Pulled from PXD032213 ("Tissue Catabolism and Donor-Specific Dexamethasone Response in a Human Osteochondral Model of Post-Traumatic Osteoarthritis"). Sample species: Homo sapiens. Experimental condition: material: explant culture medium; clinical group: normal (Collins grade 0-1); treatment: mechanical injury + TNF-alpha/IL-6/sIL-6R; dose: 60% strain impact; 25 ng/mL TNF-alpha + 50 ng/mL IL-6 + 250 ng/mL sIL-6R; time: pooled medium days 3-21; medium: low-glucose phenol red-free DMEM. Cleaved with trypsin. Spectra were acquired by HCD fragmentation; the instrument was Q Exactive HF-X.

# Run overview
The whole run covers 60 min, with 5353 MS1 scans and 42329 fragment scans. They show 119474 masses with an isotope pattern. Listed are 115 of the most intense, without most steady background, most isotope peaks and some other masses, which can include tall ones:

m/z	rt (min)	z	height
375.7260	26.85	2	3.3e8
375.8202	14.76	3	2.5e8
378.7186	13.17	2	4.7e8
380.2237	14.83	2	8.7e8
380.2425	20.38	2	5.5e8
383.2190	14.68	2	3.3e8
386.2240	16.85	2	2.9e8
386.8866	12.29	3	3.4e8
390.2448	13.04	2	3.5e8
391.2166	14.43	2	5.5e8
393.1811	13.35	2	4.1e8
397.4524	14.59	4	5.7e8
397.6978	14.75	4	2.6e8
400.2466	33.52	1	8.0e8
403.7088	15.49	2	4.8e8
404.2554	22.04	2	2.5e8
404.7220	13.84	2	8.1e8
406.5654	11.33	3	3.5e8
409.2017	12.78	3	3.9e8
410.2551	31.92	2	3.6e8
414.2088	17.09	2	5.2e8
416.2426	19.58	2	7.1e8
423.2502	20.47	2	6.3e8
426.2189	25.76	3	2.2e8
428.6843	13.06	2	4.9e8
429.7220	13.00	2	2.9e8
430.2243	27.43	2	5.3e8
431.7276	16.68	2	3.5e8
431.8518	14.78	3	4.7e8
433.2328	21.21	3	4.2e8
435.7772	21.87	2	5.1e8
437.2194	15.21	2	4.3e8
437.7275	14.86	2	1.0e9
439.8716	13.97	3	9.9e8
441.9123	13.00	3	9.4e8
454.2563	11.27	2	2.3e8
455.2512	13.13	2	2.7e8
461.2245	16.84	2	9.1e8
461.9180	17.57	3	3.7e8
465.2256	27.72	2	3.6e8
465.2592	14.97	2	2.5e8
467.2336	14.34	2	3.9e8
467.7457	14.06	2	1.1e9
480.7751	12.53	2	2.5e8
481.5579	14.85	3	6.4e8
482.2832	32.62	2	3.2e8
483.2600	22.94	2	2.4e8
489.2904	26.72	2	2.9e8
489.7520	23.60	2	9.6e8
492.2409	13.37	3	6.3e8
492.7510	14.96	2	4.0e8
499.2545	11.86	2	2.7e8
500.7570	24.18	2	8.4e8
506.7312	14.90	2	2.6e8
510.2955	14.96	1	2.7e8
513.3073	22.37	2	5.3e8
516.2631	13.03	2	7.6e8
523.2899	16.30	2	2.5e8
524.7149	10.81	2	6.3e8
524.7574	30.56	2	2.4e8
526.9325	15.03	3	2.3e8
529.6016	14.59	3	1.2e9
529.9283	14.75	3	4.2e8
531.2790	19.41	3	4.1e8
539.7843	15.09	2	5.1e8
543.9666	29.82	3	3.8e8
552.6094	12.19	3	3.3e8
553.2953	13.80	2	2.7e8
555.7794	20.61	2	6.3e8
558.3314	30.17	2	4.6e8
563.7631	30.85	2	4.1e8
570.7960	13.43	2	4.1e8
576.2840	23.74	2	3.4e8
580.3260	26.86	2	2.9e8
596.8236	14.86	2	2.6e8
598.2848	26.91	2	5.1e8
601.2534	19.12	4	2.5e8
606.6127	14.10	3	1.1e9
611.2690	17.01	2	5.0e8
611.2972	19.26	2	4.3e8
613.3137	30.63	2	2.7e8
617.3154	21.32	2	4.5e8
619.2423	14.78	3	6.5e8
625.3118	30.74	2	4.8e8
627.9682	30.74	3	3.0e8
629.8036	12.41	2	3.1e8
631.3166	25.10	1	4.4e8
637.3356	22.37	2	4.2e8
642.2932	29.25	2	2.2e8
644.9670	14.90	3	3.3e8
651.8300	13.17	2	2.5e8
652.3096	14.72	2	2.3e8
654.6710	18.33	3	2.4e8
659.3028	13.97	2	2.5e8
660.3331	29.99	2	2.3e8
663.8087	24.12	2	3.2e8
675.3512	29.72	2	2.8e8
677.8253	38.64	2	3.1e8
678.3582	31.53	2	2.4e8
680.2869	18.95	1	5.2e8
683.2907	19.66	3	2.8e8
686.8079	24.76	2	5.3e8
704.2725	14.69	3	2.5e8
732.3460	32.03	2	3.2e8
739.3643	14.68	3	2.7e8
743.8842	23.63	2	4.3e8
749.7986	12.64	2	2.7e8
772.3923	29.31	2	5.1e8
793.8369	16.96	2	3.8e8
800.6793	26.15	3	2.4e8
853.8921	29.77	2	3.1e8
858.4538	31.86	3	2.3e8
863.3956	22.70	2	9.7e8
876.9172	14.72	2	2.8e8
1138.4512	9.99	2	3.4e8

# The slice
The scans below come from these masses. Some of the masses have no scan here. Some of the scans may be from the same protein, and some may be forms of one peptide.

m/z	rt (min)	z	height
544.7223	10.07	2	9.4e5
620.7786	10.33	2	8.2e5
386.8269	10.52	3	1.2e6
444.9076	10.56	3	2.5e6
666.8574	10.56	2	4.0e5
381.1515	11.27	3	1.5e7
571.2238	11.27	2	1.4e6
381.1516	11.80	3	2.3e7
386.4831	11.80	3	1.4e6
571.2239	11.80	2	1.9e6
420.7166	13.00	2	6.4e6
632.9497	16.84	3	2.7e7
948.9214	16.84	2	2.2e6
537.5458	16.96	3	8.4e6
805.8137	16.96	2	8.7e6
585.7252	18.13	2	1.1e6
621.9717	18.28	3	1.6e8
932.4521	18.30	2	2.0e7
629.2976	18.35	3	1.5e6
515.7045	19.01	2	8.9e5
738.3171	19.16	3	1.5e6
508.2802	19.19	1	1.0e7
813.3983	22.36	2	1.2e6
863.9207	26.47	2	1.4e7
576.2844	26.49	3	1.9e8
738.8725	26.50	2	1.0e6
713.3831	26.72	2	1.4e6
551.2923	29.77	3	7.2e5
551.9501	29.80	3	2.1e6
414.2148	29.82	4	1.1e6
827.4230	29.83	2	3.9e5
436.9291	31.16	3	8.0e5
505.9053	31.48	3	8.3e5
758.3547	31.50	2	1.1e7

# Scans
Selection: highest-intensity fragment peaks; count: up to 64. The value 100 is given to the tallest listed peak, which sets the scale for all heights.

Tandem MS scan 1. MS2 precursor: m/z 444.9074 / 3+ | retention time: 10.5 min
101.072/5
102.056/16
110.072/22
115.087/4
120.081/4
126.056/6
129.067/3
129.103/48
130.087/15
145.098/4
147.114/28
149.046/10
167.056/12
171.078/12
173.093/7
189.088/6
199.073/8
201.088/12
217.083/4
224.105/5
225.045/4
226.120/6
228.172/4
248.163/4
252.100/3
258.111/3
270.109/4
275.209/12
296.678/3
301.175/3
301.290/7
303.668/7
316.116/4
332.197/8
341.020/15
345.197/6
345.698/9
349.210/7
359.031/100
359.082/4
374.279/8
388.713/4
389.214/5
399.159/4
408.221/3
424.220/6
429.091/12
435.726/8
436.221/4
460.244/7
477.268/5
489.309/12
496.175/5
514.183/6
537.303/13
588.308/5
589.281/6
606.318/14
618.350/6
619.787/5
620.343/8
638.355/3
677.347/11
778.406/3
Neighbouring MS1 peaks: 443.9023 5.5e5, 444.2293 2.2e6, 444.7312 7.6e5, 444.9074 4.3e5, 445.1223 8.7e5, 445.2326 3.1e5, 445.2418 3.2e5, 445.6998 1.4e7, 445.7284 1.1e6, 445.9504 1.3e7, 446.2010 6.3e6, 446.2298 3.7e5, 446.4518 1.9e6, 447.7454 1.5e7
Identified fragments: 147.11 y1 | 248.16 y2 | 349.21 y3 | 477.27 y4 | 606.32 y5 | 677.35 y6 | 778.41 y7 | 217.08 b2 | 173.09 b3++ | 129.10 y1-H2O | 130.09 y1-NH3 | 460.24 y4-NH3 | 588.31 y5-H2O | 589.28 y5-NH3 | 199.07 b2-H2O | 424.22 b4-H2O | 537.30 b5-H2O | 638.36 b6-H2O | 102.06 a1 | 189.09 a2 | 101.07 imm Q
Plausible peptides:
* ESKPLTAQ[Deamidated]QTTK (confidence 0.85)
* ESKPLTAQQ[Deamidated]TTK (confidence 0.10)

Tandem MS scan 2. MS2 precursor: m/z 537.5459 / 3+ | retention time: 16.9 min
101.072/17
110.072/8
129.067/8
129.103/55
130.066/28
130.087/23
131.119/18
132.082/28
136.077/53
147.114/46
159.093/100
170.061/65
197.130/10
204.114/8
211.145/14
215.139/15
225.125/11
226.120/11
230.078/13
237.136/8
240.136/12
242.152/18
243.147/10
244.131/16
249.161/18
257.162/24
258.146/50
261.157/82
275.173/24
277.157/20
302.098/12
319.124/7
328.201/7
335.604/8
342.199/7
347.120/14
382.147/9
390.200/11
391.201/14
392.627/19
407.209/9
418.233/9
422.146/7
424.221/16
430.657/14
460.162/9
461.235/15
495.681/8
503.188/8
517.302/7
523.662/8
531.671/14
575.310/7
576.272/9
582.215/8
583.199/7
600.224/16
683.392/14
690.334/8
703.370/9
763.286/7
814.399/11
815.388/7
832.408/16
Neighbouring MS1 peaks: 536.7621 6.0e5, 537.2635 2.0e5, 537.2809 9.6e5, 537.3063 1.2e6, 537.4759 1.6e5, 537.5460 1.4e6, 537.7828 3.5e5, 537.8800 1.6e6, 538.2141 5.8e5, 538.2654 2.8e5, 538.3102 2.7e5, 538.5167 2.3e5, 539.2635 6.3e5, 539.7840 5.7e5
Identified fragments: 147.11 y1 | 275.17 y2 | 390.20 y3 | 461.24 y4 | 600.22 y5 | 763.29 y6 | 382.15 y6++ | 347.12 b2 | 129.10 y1-H2O | 130.09 y1-NH3 | 257.16 y2-H2O | 258.15 y2-NH3 | 582.22 y5-H2O | 583.20 y5-NH3 | 430.66 y7-NH3++ | 319.12 a2 | 101.07 imm Q | 136.08 imm Y | 159.09 imm W
Plausible peptides:
* WC[Carbamidomethyl]GTTQNYDADQK, carrying an aluminium ion in place of three protons (+23.958 Da) at an undetermined site (confidence 0.90)

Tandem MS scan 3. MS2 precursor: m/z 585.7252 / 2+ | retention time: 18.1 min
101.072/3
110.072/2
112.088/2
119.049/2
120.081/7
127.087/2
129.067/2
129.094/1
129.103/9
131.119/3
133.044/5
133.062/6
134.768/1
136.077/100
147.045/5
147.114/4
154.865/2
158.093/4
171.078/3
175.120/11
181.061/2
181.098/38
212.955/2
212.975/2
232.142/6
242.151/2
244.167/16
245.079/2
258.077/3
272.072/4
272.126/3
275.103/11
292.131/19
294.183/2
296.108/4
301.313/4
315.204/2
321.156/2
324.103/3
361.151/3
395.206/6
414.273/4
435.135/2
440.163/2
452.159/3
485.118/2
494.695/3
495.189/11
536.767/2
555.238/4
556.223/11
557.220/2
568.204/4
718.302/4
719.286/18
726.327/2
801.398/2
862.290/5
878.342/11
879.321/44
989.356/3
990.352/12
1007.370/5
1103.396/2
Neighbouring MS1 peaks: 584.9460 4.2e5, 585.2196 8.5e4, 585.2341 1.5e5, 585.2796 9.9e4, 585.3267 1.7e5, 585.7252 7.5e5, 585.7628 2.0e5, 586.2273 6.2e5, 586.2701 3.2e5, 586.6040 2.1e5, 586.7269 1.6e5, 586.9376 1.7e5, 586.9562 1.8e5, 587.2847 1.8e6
Identified fragments: none made
Plausible peptides: no peptide assigned

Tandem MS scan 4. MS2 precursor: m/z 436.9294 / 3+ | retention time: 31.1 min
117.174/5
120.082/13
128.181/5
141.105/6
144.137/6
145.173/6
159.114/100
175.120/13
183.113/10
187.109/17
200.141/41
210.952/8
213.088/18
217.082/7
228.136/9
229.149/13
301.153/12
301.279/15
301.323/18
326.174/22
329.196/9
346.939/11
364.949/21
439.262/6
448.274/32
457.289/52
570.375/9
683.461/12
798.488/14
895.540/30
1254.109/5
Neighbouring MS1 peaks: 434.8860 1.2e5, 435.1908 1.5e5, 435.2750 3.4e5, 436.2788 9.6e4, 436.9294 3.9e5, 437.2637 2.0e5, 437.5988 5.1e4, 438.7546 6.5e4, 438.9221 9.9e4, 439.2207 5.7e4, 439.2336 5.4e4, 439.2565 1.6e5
Identified fragments: 457.29 y4 | 229.15 y4++ | 570.38 y5 | 683.46 y6 | 798.49 y7 | 895.54 y8 | 448.27 y8++ | 187.11 b2 | 301.15 b3 | 159.11 a2 | 200.14 internal NI-CO | 213.09 internal PD | 228.14 internal NI | 326.17 internal IPD
Plausible peptides:
* SVNIPDLLPGRK (confidence 0.99)

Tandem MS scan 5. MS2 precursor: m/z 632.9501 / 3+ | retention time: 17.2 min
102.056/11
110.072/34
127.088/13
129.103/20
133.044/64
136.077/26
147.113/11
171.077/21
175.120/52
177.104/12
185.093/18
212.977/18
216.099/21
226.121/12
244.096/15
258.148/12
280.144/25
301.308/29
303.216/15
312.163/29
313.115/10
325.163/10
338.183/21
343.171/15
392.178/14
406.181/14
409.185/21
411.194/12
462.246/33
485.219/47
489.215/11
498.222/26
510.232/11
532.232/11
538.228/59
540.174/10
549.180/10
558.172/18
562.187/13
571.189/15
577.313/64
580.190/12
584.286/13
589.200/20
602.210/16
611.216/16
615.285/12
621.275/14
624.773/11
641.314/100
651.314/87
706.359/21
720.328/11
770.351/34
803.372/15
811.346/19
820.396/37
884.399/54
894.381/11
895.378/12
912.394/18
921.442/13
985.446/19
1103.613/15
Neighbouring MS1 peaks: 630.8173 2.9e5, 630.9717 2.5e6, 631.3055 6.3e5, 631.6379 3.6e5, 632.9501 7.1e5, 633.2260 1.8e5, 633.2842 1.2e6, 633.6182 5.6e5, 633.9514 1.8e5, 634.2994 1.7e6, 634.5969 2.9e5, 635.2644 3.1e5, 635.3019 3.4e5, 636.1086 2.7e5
Identified fragments: 175.12 y1 | 338.18 y2 | 485.22 y3 | 584.29 y4 | 641.31 y5 | 770.35 y6 | 884.40 y7 | 985.45 y8 | 280.14 b3 | 409.19 b4 | 538.23 b5 | 651.31 b6 | 811.35 b7 | 406.18 b7++ | 912.39 b8 | 577.31 y5-CH4SO | 706.36 y6-CH4SO | 820.40 y7-CH4SO | 921.44 y8-CH4SO | 894.38 b8-H2O | 498.22 b9-H2O++ | 510.23 a5 | 216.10 internal TN | 244.10 internal NE | 102.06 imm E | 110.07 imm H | 133.04 imm C(cam) | 136.08 imm Y | 895.38 b8-H2O isotope
Plausible peptides:
* AAHEEIC[Carbamidomethyl]TTNEGVM[Oxidation]YR (confidence 0.99)

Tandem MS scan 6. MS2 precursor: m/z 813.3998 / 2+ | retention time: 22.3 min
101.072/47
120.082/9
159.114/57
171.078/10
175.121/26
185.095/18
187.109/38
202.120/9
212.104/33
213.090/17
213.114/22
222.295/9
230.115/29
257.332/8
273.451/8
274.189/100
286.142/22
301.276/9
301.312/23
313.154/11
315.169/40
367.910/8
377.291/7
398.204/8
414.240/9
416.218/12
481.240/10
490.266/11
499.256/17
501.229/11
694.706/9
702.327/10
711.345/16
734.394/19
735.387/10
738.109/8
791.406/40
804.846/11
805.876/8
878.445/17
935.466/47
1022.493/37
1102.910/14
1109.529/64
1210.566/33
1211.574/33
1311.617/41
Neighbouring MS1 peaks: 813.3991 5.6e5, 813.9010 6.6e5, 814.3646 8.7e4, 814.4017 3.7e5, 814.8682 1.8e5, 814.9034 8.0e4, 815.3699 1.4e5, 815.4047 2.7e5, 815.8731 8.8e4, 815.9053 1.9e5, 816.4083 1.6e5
Identified fragments: 175.12 y1 | 274.19 y2 | 490.27 y4 | 734.39 y6 | 791.41 y7 | 878.45 y8 | 935.47 y9 | 1022.49 y10 | 1109.53 y11 | 1210.57 y12 | 1311.62 y13 | 187.11 b2 | 315.17 b3 | 416.22 b4 | 711.35 y14-H2O++ | 398.20 b4-H2O | 499.26 b5-H2O | 159.11 a2 | 202.12 internal QT-CO | 212.10 internal QT-H2O | 230.12 internal QT | 101.07 imm Q | 120.08 imm F | 1211.57 y12 isotope
Plausible peptides:
* SVQTTSSGSGPFTDVR (confidence 0.99)

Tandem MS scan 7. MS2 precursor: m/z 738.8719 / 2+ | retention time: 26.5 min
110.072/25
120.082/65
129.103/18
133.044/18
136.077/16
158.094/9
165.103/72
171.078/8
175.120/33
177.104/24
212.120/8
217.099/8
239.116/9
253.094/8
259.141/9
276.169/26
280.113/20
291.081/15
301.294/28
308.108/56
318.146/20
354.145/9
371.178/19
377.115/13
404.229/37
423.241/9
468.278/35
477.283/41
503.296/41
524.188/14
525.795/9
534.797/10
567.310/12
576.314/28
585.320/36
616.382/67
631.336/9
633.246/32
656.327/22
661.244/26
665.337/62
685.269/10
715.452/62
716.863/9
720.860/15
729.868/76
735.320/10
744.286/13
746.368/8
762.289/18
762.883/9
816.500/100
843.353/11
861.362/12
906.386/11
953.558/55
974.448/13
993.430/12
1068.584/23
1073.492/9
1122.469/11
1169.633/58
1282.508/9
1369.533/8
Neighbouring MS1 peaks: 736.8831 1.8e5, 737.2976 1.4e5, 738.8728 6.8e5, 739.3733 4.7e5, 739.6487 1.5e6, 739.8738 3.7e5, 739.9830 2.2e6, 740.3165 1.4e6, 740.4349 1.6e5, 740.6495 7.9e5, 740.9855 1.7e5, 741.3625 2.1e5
Identified fragments: 175.12 y1 | 276.17 y2 | 404.23 y3 | 503.30 y4 | 616.38 y5 | 715.45 y6 | 816.50 y7 | 953.56 y8 | 477.28 y8++ | 1068.58 y9 | 534.80 y9++ | 1169.63 y10 | 585.32 y10++ | 665.34 y11++ | 308.11 b2 | 524.19 b4 | 661.24 b5 | 762.29 b6 | 861.36 b7 | 974.45 b8 | 158.09 y1-NH3 | 259.14 y2-NH3 | 468.28 y8-H2O++ | 525.80 y9-H2O++ | 576.31 y10-H2O++ | 656.33 y11-H2O++ | 744.29 b6-H2O | 843.35 b7-H2O | 280.11 a2 | 633.25 a5 | 729.87 precursor-H2O++ | 239.12 internal HT | 253.09 internal DH | 354.15 internal TDH | 377.12 internal C[Carbamidomethyl]TD | 110.07 imm H | 120.08 imm F | 133.04 imm C(cam)
Plausible peptides:
* FC[Carbamidomethyl]TDHTVLVQTR (confidence 0.99)

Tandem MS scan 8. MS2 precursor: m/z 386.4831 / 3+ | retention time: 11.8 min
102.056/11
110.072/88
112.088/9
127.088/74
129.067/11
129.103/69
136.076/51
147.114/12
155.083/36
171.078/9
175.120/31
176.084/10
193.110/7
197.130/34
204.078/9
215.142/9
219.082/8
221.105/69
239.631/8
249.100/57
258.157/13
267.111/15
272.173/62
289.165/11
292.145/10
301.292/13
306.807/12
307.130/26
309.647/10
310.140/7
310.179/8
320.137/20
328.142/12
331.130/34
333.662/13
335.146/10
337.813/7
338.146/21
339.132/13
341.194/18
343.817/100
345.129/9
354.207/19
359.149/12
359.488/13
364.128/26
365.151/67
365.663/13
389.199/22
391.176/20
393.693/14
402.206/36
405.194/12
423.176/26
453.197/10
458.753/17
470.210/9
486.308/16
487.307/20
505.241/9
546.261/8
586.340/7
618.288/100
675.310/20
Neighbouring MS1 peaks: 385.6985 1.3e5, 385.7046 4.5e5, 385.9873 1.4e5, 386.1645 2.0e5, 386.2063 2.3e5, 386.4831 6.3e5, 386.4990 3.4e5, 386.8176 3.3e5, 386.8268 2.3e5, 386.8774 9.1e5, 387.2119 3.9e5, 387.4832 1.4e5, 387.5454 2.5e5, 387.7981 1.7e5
Identified fragments: 175.12 y1 | 453.20 y3 | 249.10 b2 | 364.13 b3 | 389.20 y3-CH4SO | 221.11 a2 | 365.15 precursor-CH4SO+++ | 110.07 imm H | 112.09 imm R-NH3
Plausible peptides:
* [Gln->pyro-Glu]-QHDM[Oxidation]GHM[Oxidation]MR (confidence 0.35)
* [Gln->pyro-Glu]-QHDM[Oxidation]GHMM[Oxidation]R (confidence 0.30)
* [Gln->pyro-Glu]-QHDMGHM[Oxidation]M[Oxidation]R (confidence 0.10)
* another sequence or form (confidence 0.25)

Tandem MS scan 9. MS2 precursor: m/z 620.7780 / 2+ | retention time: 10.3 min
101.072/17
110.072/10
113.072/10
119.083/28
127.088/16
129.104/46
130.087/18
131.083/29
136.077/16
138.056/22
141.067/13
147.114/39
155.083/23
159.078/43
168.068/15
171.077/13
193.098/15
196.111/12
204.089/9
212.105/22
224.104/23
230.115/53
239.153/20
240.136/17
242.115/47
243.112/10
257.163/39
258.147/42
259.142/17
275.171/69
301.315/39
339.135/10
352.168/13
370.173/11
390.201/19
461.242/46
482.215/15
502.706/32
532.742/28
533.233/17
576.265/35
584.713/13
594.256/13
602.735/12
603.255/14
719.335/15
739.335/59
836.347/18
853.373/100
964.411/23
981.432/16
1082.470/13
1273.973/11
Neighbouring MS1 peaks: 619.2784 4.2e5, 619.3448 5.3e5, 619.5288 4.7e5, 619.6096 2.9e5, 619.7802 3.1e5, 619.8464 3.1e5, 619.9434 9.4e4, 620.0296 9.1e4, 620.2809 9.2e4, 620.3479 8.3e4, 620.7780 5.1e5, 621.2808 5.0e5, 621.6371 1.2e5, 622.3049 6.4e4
Relative to scan 2, this peptide measures about 370.07 Da lighter. Recurring here: scan 2's y1, y2, y3 and y4.
Identified fragments: 147.11 y1 | 275.17 y2 | 390.20 y3 | 461.24 y4 | 576.27 y5 | 739.34 y6 | 370.17 y6++ | 853.37 y7 | 981.43 y8 | 1082.47 y9 | 159.08 b2 | 129.10 y1-H2O | 130.09 y1-NH3 | 257.16 y2-H2O | 258.15 y2-NH3 | 836.35 y7-NH3 | 964.41 y8-NH3 | 482.22 y8-H2O++ | 532.74 y9-H2O++ | 533.23 y9-NH3++ | 141.07 b2-H2O | 242.12 b3-H2O | 131.08 a2 | 212.11 internal TQ-H2O | 230.12 internal TQ | 243.11 internal QN | 101.07 imm Q | 136.08 imm Y
Plausible peptides:
* GTTQNYDADQK (confidence 0.99)

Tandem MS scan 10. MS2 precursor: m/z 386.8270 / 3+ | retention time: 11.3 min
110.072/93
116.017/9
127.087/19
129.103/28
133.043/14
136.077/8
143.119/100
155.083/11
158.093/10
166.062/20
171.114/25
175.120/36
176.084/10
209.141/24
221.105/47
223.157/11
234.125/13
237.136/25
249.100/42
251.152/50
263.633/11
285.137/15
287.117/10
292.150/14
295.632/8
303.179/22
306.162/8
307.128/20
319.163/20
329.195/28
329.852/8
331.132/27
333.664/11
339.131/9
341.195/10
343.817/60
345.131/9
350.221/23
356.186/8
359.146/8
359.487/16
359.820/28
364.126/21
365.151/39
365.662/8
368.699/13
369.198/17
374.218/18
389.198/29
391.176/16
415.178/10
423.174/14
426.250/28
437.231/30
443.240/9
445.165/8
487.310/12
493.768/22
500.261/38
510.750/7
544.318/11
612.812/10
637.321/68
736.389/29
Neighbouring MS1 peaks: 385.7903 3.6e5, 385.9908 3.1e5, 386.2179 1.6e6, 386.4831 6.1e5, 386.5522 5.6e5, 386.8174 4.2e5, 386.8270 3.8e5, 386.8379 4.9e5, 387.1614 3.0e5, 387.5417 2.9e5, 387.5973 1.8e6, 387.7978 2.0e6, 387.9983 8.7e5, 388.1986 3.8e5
Identified fragments: 175.12 y1 | 306.16 y2 | 295.63 y4++ | 158.09 y1-NH3 | 389.20 y3-CH4SO | 263.63 y4-CH4SO++ | 287.12 y4-NH3++ | 249.10 b2-NH3 | 364.13 b3-NH3 | 345.13 b6-NH3++ | 110.07 imm H
Plausible peptides:
* QHDMGHM[Oxidation]MR (confidence 0.65)
* QHDM[Oxidation]GHMMR (confidence 0.20)
* another sequence or form (confidence 0.15)
Looks chimeric with: AVLHVHGGGGPR, 3+, precursor 386.22. Ions: 171.11 b2 | 329.20 y3 | 443.24 y5 | 500.26 y6 | 637.32 y7 | 736.39 y8

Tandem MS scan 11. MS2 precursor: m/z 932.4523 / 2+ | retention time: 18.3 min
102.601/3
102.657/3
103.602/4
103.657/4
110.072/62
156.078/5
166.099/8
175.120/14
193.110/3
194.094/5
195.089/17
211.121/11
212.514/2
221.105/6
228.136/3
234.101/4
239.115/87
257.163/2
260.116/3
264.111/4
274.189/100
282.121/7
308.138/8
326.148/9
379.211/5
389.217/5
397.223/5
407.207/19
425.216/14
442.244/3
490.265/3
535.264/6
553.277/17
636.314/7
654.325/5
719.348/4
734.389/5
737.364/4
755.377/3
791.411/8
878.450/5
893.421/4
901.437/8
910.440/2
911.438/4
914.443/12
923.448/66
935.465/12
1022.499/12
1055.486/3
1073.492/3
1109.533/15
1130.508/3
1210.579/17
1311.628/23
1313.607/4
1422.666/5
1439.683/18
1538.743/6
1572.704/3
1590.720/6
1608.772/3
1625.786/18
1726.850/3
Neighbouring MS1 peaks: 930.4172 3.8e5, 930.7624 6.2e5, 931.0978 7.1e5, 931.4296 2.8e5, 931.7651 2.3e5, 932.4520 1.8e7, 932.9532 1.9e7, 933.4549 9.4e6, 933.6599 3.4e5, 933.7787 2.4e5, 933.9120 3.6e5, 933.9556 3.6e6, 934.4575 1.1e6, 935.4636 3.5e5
Relative to scan 6, the neutral mass is about 238.11 Da heavier. Shared peaks include that scan's y6, y7, y8, y9, y10, y11, y12 and y13. Moved by the same mass: that scan's b2 to 425.22 (b4 here), b3 to 553.28 (b5 here), b4 to 654.33 (b6 here).
Identified fragments: 175.12 y1 | 274.19 y2 | 389.22 y3 | 490.27 y4 | 734.39 y6 | 791.41 y7 | 878.45 y8 | 935.47 y9 | 1022.50 y10 | 1109.53 y11 | 1210.58 y12 | 1311.63 y13 | 1439.68 y14 | 1538.74 y15 | 1625.79 y16 | 1726.85 y17 | 239.12 b2 | 326.15 b3 | 425.22 b4 | 553.28 b5 | 654.33 b6 | 755.38 b7 | 1073.49 b11 | 1130.51 b12 | 1590.72 b16 | 257.16 y2-NH3 | 1422.67 y14-NH3 | 1608.77 y16-NH3 | 221.11 b2-H2O | 308.14 b3-H2O | 407.21 b4-H2O | 535.26 b5-H2O | 636.31 b6-H2O | 737.36 b7-H2O | 1055.49 b11-H2O | 1572.70 b16-H2O | 211.12 a2 | 397.22 a4 | 923.45 precursor-H2O++ | 228.14 internal VQ | 110.07 imm H
Plausible peptides:
* HTSVQTTSSGSGPFTDVR (confidence 0.99)

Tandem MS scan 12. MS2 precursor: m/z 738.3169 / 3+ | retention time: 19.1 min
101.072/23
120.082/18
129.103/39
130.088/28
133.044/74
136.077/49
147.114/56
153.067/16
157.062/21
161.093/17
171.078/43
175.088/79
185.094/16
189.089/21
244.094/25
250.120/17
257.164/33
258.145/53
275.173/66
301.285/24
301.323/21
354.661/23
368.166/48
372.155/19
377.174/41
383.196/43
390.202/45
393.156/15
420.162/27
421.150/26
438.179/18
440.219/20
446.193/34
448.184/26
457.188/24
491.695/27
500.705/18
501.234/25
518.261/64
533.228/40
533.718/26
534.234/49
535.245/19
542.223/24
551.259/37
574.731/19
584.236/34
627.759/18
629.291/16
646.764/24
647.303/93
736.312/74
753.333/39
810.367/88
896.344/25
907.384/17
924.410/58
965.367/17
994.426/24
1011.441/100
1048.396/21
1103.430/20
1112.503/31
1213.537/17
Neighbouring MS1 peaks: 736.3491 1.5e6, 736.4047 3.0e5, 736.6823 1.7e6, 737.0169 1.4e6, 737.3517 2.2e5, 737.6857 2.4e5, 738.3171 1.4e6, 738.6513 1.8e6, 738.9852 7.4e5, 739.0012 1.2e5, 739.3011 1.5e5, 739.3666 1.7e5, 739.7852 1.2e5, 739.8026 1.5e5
Identified fragments: 147.11 y1 | 275.17 y2 | 390.20 y3 | 518.26 y4 | 647.30 y5 | 810.37 y6 | 924.41 y7 | 1011.44 y8 | 1112.50 y9 | 1213.54 y10 | 244.09 b2 | 438.18 b4 | 551.26 b5 | 753.33 b6 | 377.17 b6++ | 457.19 b7++ | 500.71 b8++ | 129.10 y1-H2O | 130.09 y1-NH3 | 257.16 y2-H2O | 258.15 y2-NH3 | 501.23 y4-NH3 | 629.29 y5-H2O | 907.38 y7-NH3 | 994.43 y8-NH3 | 420.16 b4-H2O | 421.15 b4-NH3 | 534.23 b5-NH3 | 736.31 b6-NH3 | 368.17 b6-H2O++ | 896.34 b7-NH3 | 448.18 b7-H2O++ | 491.70 b8-H2O++ | 542.22 b9-H2O++ | 101.07 a1 | 161.09 internal ST-CO | 171.08 internal ST-H2O | 189.09 internal ST | 372.16 internal QDQ | 133.04 imm C(cam) | 136.08 imm Y
Plausible peptides:
* QDGHLW[Oxidation]C[Carbamidomethyl]STTSNYEQDQK (confidence 0.90)

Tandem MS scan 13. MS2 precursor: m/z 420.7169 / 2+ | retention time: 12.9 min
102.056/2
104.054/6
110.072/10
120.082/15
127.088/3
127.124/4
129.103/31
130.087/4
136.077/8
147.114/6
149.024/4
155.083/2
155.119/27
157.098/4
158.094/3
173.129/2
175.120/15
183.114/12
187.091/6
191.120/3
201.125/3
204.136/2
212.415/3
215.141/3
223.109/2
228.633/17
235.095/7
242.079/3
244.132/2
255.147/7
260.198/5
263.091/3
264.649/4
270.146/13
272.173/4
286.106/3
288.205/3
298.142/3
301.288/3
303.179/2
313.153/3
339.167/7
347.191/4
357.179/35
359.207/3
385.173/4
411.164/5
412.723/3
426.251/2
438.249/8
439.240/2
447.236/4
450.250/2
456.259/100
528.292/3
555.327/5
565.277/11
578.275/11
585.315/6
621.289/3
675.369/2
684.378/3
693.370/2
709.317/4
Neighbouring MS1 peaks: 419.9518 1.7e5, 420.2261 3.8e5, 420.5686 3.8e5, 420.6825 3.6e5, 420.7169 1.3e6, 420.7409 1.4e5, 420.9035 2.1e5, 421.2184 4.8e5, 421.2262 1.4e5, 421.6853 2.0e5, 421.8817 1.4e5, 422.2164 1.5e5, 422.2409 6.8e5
Identified fragments: 175.12 y1 | 272.17 y2 | 359.21 y3 | 456.26 y4 | 228.63 y4++ | 555.33 y5 | 286.11 b3 | 385.17 b4 | 158.09 y1-NH3 | 255.15 y2-NH3 | 438.25 y4-H2O | 357.18 a4
Plausible peptides:
* S[Dehydrated]DTVPSPR (confidence 0.35)
* SD[Dehydrated]TVPSPR (confidence 0.30)
* SDT[Dehydrated]VPSPR (confidence 0.25)

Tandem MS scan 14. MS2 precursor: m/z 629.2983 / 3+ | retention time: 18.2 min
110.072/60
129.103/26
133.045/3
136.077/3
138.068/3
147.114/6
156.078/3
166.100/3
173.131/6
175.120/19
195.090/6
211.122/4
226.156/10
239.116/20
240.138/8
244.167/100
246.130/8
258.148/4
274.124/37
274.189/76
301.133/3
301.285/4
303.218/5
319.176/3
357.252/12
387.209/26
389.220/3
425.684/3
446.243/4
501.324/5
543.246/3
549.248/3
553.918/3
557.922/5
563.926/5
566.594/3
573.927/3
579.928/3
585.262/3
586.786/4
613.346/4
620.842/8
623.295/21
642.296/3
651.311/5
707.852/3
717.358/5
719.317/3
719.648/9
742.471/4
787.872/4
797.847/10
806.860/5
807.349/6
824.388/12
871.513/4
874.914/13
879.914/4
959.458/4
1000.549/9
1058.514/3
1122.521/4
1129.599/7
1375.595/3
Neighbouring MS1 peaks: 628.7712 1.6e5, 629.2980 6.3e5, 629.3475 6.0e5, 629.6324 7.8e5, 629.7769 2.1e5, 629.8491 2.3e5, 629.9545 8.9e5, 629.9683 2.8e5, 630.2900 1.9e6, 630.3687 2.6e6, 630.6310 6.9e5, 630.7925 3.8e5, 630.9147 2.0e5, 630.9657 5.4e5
Identified fragments: none made
Plausible peptides: none found

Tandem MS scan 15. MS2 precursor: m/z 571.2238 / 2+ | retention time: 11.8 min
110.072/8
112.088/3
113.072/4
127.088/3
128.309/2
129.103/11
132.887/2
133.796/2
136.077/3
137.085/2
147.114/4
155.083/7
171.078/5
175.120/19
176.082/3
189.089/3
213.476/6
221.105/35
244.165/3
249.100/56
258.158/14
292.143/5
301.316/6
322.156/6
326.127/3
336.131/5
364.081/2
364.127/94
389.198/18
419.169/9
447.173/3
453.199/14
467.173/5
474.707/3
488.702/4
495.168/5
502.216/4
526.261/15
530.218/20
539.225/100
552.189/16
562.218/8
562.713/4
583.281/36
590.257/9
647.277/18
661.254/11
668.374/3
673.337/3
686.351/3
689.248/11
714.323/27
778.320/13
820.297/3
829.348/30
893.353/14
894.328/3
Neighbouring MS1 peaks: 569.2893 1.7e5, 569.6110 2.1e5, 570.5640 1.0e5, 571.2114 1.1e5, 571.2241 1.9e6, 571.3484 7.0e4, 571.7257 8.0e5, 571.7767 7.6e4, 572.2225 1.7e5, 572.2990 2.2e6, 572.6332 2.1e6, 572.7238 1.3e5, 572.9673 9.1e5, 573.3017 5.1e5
Identified fragments: 175.12 y1 | 322.16 y2 | 453.20 y3 | 590.26 y4 | 647.28 y5 | 778.32 y6 | 893.35 y7 | 447.17 y7++ | 249.10 b2 | 364.13 b3 | 495.17 b4 | 552.19 b5 | 689.25 b6 | 820.30 b7 | 258.16 y2-CH4SO | 389.20 y3-CH4SO | 526.26 y4-CH4SO | 583.28 y5-CH4SO | 714.32 y6-CH4SO | 829.35 y7-CH4SO | 221.11 a2 | 336.13 a3 | 467.17 a4 | 661.25 a6 | 539.23 precursor-CH4SO++ | 562.22 precursor-H2O++ | 562.71 precursor-NH3++ | 326.13 internal MGH | 110.07 imm H | 112.09 imm R-NH3
Plausible peptides:
* [Gln->pyro-Glu]-QHDMGHMM[Oxidation]R (confidence 0.98)

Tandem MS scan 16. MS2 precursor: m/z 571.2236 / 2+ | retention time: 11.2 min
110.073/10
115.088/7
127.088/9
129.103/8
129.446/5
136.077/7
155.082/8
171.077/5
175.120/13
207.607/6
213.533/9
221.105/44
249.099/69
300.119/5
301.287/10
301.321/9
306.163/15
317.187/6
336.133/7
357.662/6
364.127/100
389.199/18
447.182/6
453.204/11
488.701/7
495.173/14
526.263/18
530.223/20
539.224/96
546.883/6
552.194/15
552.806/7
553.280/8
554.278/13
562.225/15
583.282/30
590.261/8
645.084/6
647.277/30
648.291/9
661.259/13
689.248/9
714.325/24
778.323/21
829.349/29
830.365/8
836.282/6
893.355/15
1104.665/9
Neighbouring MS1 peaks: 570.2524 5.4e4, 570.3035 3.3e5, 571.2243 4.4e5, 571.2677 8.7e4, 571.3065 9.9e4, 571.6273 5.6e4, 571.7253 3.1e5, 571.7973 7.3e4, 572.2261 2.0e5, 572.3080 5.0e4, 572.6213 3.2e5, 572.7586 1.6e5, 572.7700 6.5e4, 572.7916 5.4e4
The same precursor as scan 15. A modification may sit on another residue here, which would move the fragments between the two sites. The peaks in common include that scan's b6, y1, y3, y4, y5, y6, y7 and y7++.
Identified fragments: 175.12 y1 | 306.16 y2 | 453.20 y3 | 590.26 y4 | 647.28 y5 | 778.32 y6 | 893.36 y7 | 447.18 y7++ | 249.10 b2 | 364.13 b3 | 495.17 b4 | 552.19 b5 | 689.25 b6 | 836.28 b7 | 389.20 y3-CH4SO | 526.26 y4-CH4SO | 583.28 y5-CH4SO | 714.33 y6-CH4SO | 829.35 y7-CH4SO | 221.11 a2 | 336.13 a3 | 661.26 a6 | 539.22 precursor-CH4SO++ | 562.23 precursor-H2O++ | 110.07 imm H
Plausible peptides:
* [Gln->pyro-Glu]-QHDMGHM[Oxidation]MR (confidence 0.95)
* [Gln->pyro-Glu]-QHDMGHMM[Oxidation]R (confidence 0.05)

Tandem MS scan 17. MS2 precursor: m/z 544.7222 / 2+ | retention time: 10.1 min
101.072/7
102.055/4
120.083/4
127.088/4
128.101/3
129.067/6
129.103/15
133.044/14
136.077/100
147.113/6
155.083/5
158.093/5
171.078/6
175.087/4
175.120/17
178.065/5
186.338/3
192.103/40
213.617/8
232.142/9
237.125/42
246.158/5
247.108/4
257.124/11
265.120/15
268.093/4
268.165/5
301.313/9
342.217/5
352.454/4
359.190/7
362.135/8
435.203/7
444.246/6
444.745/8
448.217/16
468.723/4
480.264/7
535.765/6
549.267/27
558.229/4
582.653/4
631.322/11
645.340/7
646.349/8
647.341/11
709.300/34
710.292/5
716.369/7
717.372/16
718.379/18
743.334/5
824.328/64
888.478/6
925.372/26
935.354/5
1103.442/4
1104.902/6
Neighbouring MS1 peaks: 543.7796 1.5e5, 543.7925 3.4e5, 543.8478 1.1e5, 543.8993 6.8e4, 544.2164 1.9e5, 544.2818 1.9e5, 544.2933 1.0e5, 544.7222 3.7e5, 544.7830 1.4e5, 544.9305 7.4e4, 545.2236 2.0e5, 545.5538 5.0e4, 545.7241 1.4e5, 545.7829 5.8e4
Identified fragments: 175.12 y1 | 232.14 y2 | 448.22 y4 | 549.27 y5 | 709.30 y6 | 824.33 y7 | 925.37 y8 | 265.12 b2 | 158.09 y1-NH3 | 247.11 b2-H2O | 362.14 b3-H2O | 237.13 a2 | 102.06 imm E | 133.04 imm C(cam) | 136.08 imm Y
Plausible peptides:
* YTDC[Carbamidomethyl]TSEGR (confidence 0.99)

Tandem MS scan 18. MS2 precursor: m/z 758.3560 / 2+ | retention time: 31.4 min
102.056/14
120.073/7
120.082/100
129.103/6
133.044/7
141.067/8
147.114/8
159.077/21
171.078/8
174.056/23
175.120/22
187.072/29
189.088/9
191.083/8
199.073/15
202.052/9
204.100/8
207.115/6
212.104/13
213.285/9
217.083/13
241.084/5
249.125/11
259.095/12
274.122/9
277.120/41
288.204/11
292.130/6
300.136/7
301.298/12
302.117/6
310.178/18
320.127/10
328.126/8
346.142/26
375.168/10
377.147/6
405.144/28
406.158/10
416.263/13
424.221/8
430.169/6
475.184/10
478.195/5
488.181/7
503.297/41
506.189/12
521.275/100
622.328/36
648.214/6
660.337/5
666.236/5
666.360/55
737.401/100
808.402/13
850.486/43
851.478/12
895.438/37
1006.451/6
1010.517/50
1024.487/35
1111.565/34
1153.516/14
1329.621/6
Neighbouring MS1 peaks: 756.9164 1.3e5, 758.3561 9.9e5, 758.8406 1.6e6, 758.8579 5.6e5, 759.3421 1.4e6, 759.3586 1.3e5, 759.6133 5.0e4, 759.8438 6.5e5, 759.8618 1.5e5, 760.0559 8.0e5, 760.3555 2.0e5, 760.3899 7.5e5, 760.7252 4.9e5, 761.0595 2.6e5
Identified fragments: 175.12 y1 | 288.20 y2 | 416.26 y3 | 503.30 y4 | 666.36 y5 | 737.40 y6 | 850.49 y7 | 1010.52 y8 | 1111.57 y9 | 1329.62 y10 | 187.07 b2 | 405.14 b3 | 506.19 b4 | 488.18 b4-H2O | 648.21 b5-H2O | 159.08 a2 | 377.15 a3 | 478.20 a4 | 102.06 imm E | 133.04 imm C(cam)
Plausible peptides:
* GEW[Dioxidation]TC[Carbamidomethyl]IAYSQLR (confidence 0.90)

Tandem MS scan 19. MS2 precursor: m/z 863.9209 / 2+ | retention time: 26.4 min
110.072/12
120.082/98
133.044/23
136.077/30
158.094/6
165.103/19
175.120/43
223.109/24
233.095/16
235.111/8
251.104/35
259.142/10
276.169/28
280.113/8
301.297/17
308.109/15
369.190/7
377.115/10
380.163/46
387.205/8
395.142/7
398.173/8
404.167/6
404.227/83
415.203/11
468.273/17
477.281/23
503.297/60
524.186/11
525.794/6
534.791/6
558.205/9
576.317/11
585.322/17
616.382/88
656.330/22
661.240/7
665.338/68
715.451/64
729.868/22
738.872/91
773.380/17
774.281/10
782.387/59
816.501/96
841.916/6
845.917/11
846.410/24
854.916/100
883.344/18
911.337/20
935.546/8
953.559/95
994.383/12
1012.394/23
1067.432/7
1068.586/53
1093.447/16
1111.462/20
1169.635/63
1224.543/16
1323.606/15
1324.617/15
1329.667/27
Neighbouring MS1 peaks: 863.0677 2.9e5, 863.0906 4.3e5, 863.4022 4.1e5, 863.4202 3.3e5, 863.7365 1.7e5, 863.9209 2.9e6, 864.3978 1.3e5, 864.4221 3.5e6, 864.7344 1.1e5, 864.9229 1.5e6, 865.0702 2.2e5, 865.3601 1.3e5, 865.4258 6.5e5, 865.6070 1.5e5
Against scan 7, the neutral mass is about 250.10 Da heavier. The two peak together, so the shorter may have broken off the longer in the ion source. The peaks in common include scan 7's y7, y8, y8++, y9, y9++, y10, y10++ and y11++. Moved by the same mass: that scan's b2 to 558.21 (b4 here), b4 to 774.28 (b6 here), b5 to 911.34 (b7 here), b6 to 1012.39 (b8 here), b7 to 1111.46 (b9 here).
Identified fragments: 175.12 y1 | 276.17 y2 | 404.23 y3 | 503.30 y4 | 616.38 y5 | 715.45 y6 | 816.50 y7 | 953.56 y8 | 477.28 y8++ | 1068.59 y9 | 534.79 y9++ | 1169.64 y10 | 585.32 y10++ | 1329.67 y11 | 665.34 y11++ | 738.87 y12++ | 782.39 y13++ | 251.10 b2 | 398.17 b3 | 558.21 b4 | 774.28 b6 | 911.34 b7 | 1012.39 b8 | 1111.46 b9 | 1224.54 b10 | 1323.61 b11 | 158.09 y1-NH3 | 259.14 y2-NH3 | 387.21 y3-NH3 | 935.55 y8-H2O | 468.27 y8-H2O++ | 525.79 y9-H2O++ | 576.32 y10-H2O++ | 656.33 y11-H2O++ | 729.87 y12-H2O++ | 773.38 y13-H2O++ | 233.10 b2-H2O | 380.16 b3-H2O | 994.38 b8-H2O | 1093.45 b9-H2O | 223.11 a2 | 883.34 a7 | 854.92 precursor-H2O++ | 235.11 internal SF | 280.11 internal FC[Carbamidomethyl]-CO | 308.11 internal FC[Carbamidomethyl] | 377.12 internal C[Carbamidomethyl]TD | 395.14 internal SFC[Carbamidomethyl] | 524.19 internal FC[Carbamidomethyl]TD | 110.07 imm H | 120.08 imm F | 133.04 imm C(cam) | 136.08 imm Y | 1324.62 b11 isotope
Plausible peptides:
* YSFC[Carbamidomethyl]TDHTVLVQTR (confidence 0.99)

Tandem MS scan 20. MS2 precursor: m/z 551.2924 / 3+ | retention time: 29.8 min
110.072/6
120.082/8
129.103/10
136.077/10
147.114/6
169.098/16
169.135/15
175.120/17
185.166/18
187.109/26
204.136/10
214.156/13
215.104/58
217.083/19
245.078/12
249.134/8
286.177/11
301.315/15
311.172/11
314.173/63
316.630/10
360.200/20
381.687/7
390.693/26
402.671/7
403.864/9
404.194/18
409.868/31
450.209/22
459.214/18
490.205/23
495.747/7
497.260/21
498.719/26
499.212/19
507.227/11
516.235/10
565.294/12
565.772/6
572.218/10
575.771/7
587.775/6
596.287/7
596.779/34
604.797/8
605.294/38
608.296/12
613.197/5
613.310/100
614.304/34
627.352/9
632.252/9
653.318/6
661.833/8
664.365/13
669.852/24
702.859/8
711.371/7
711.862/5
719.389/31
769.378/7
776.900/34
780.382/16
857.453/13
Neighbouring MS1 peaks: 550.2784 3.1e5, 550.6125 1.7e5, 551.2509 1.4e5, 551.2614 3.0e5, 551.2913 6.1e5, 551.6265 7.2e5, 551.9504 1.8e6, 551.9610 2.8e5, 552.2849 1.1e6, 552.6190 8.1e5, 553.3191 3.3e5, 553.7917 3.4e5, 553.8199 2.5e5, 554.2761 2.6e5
Identified fragments: none made
Plausible peptides: unknown

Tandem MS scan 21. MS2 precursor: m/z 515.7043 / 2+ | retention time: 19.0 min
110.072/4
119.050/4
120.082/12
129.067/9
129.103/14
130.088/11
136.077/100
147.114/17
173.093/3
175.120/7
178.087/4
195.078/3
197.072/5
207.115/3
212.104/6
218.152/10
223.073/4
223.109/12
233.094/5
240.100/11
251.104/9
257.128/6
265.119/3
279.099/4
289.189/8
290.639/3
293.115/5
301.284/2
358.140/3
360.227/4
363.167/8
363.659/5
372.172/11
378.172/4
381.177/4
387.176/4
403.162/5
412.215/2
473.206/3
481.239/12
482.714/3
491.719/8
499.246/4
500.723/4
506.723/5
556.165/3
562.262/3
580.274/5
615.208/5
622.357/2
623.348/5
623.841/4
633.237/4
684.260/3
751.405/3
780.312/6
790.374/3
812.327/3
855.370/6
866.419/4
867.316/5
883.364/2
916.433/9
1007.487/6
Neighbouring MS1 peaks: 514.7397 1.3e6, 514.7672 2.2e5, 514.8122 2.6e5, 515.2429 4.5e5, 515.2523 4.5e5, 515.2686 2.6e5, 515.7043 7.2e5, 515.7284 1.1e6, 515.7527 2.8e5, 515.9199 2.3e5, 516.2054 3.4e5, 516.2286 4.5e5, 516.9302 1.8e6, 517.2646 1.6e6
Compared with scan 19, the neutral mass is about 696.43 Da lighter. The peaks in common include that scan's b2. Moved by the same mass: that scan's y8 to 257.13 (y2 here), y10 to 473.21 (y4 here), y11 to 633.24 (y5 here).
Identified fragments: 257.13 y2 | 473.21 y4 | 633.24 y5 | 780.31 y6 | 251.10 b2 | 233.09 b2-H2O | 223.11 a2 | 110.07 imm H | 120.08 imm F | 136.08 imm Y
Plausible peptides:
* YSFC[Carbamidomethyl]TDHT (confidence 0.80)
* another sequence or form (confidence 0.20)

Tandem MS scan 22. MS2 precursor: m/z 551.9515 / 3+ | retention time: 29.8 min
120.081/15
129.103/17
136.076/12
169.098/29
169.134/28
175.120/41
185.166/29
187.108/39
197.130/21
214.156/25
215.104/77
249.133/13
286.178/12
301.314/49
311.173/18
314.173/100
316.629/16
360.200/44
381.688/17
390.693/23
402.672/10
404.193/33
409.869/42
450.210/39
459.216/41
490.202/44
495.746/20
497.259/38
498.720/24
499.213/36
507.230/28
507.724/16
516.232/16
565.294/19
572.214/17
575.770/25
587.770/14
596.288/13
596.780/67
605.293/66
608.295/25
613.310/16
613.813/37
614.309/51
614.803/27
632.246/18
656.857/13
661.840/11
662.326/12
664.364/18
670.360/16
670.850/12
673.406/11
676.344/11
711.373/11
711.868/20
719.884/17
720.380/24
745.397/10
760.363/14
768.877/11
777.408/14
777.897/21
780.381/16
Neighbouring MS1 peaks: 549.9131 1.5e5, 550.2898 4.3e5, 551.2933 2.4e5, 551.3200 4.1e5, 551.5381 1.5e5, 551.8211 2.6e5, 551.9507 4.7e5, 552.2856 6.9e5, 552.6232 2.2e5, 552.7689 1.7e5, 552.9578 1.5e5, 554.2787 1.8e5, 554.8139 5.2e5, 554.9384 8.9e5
Identified fragments: 175.12 y1 | 360.20 y3 | 497.26 y4 | 249.13 y4++ | 402.67 y7++ | 459.22 y8++ | 516.23 y9++ | 614.31 y11++ | 670.85 y12++ | 720.38 y13++ | 777.90 y14++ | 215.10 b2 | 314.17 b3 | 676.34 b13++ | 632.25 y5-H2O | 316.63 y5-H2O++ | 450.21 y8-H2O++ | 507.23 y9-H2O++ | 507.72 y9-NH3++ | 605.29 y11-H2O++ | 661.84 y12-H2O++ | 662.33 y12-NH3++ | 711.37 y13-H2O++ | 711.87 y13-NH3++ | 768.88 y14-H2O++ | 187.11 a2 | 286.18 a3 | 169.13 internal PV-CO | 197.13 internal PV | 311.17 internal PVN
Plausible peptides:
* VDVIPVNLPGEHGQR, carrying an aluminium ion in place of three protons (+23.958 Da) at an undetermined site (confidence 0.90)

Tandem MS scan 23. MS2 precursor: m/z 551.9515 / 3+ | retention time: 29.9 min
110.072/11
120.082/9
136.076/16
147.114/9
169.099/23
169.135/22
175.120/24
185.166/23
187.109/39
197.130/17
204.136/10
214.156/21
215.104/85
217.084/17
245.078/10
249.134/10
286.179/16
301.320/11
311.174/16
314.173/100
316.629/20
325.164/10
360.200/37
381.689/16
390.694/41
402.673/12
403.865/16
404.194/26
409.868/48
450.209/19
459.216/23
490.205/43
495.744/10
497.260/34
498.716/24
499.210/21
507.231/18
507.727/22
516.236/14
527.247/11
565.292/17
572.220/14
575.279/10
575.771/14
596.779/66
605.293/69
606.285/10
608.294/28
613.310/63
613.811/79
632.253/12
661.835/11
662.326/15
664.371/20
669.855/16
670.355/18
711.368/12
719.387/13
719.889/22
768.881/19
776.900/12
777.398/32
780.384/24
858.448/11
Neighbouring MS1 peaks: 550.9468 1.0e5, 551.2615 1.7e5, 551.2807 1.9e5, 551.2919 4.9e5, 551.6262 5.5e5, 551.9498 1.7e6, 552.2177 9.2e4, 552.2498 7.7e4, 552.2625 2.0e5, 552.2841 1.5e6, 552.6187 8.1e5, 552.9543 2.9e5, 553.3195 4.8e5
Same precursor as scan 22 and at about the same time. Shared peaks include that scan's b3, y1, y3, y4, y4++, y7++, y8++ and y9++.
Identified fragments: 175.12 y1 | 360.20 y3 | 497.26 y4 | 249.13 y4++ | 402.67 y7++ | 459.22 y8++ | 516.24 y9++ | 215.10 b2 | 314.17 b3 | 632.25 y5-H2O | 316.63 y5-H2O++ | 450.21 y8-H2O++ | 507.23 y9-H2O++ | 507.73 y9-NH3++ | 605.29 y11-H2O++ | 661.84 y12-H2O++ | 662.33 y12-NH3++ | 711.37 y13-H2O++ | 768.88 y14-H2O++ | 187.11 a2 | 286.18 a3 | 311.17 internal PVN | 110.07 imm H
Plausible peptides:
* VDVIPVNLPGEHGQR with an aluminium ion in place of three protons (+23.958 Da) (unlocalised) (confidence 0.90)

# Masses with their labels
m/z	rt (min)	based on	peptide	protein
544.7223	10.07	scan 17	YTDC[Carbamidomethyl]TSEGR	FN1
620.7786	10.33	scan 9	GTTQNYDADQK	FN1
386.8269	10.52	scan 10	QHDMGHM[Oxidation]MR (site uncertain)	FN1
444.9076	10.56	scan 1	ESKPLTAQ[Deamidated]QTTK (site uncertain)	FN1
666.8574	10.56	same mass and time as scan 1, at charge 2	ESKPLTAQ[Deamidated]QTTK (site uncertain)	FN1
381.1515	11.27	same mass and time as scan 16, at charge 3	[Gln->pyro-Glu]-QHDMGHM[Oxidation]MR (site uncertain)	FN1
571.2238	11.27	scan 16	[Gln->pyro-Glu]-QHDMGHM[Oxidation]MR (site uncertain)	FN1
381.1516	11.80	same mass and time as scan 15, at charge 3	[Gln->pyro-Glu]-QHDMGHMM[Oxidation]R	FN1
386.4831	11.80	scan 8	[Gln->pyro-Glu]-QHDM[Oxidation]GHM[Oxidation]MR (only a guess)	FN1, if the peptide is right
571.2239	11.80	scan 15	[Gln->pyro-Glu]-QHDMGHMM[Oxidation]R	FN1
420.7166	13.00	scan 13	S[Dehydrated]DTVPSPR (site uncertain)	FN1
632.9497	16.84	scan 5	AAHEEIC[Carbamidomethyl]TTNEGVM[Oxidation]YR	FN1
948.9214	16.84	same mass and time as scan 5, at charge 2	AAHEEIC[Carbamidomethyl]TTNEGVM[Oxidation]YR	FN1
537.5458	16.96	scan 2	WC[Carbamidomethyl]GTTQNYDADQK + an aluminium ion in place of three protons (+23.958 Da) (site open)	FN1
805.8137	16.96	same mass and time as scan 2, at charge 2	WC[Carbamidomethyl]GTTQNYDADQK plus an aluminium ion in place of three protons (+23.958 Da), site not determined	FN1
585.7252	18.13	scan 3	not assigned	-
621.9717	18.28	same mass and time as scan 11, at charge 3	HTSVQTTSSGSGPFTDVR	FN1
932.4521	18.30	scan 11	HTSVQTTSSGSGPFTDVR	FN1
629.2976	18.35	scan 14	not assigned	-
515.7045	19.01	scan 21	YSFC[Carbamidomethyl]TDHT (uncertain)	FN1, if the peptide is right
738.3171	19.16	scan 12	QDGHLW[Oxidation]C[Carbamidomethyl]STTSNYEQDQK	FN1
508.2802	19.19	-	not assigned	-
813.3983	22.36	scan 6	SVQTTSSGSGPFTDVR	FN1
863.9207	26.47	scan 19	YSFC[Carbamidomethyl]TDHTVLVQTR	FN1
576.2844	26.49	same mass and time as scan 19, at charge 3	YSFC[Carbamidomethyl]TDHTVLVQTR	FN1
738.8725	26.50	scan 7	FC[Carbamidomethyl]TDHTVLVQTR	FN1
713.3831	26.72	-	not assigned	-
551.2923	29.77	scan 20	not assigned	-
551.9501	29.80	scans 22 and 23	VDVIPVNLPGEHGQR plus an aluminium ion in place of three protons (+23.958 Da), site not determined	FN1
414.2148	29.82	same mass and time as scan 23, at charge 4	VDVIPVNLPGEHGQR + an aluminium ion in place of three protons (+23.958 Da) (site open)	FN1
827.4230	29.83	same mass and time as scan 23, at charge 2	VDVIPVNLPGEHGQR with an aluminium ion in place of three protons (+23.958 Da) (unlocalised)	FN1
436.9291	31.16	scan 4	SVNIPDLLPGRK	FN1
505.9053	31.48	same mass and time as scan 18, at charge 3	GEW[Dioxidation]TC[Carbamidomethyl]IAYSQLR	FN1
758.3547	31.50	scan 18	GEW[Dioxidation]TC[Carbamidomethyl]IAYSQLR	FN1

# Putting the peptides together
- Scans 1, 2, 4, 5, 6, 7, 9, 10, 11, 12, 13, 15, 16, 17, 18, 19, 22 and 23: 15 peptides of Fibronectin (FN1, P02751). These scans cover residues 273-290, 380-411, 431-439, 445-457, 464-479, 487-495, 504-515, 774-785, 904-911, 939-953 and 985-996 of its 2477 residues. Scans 8 and 21 may belong here too.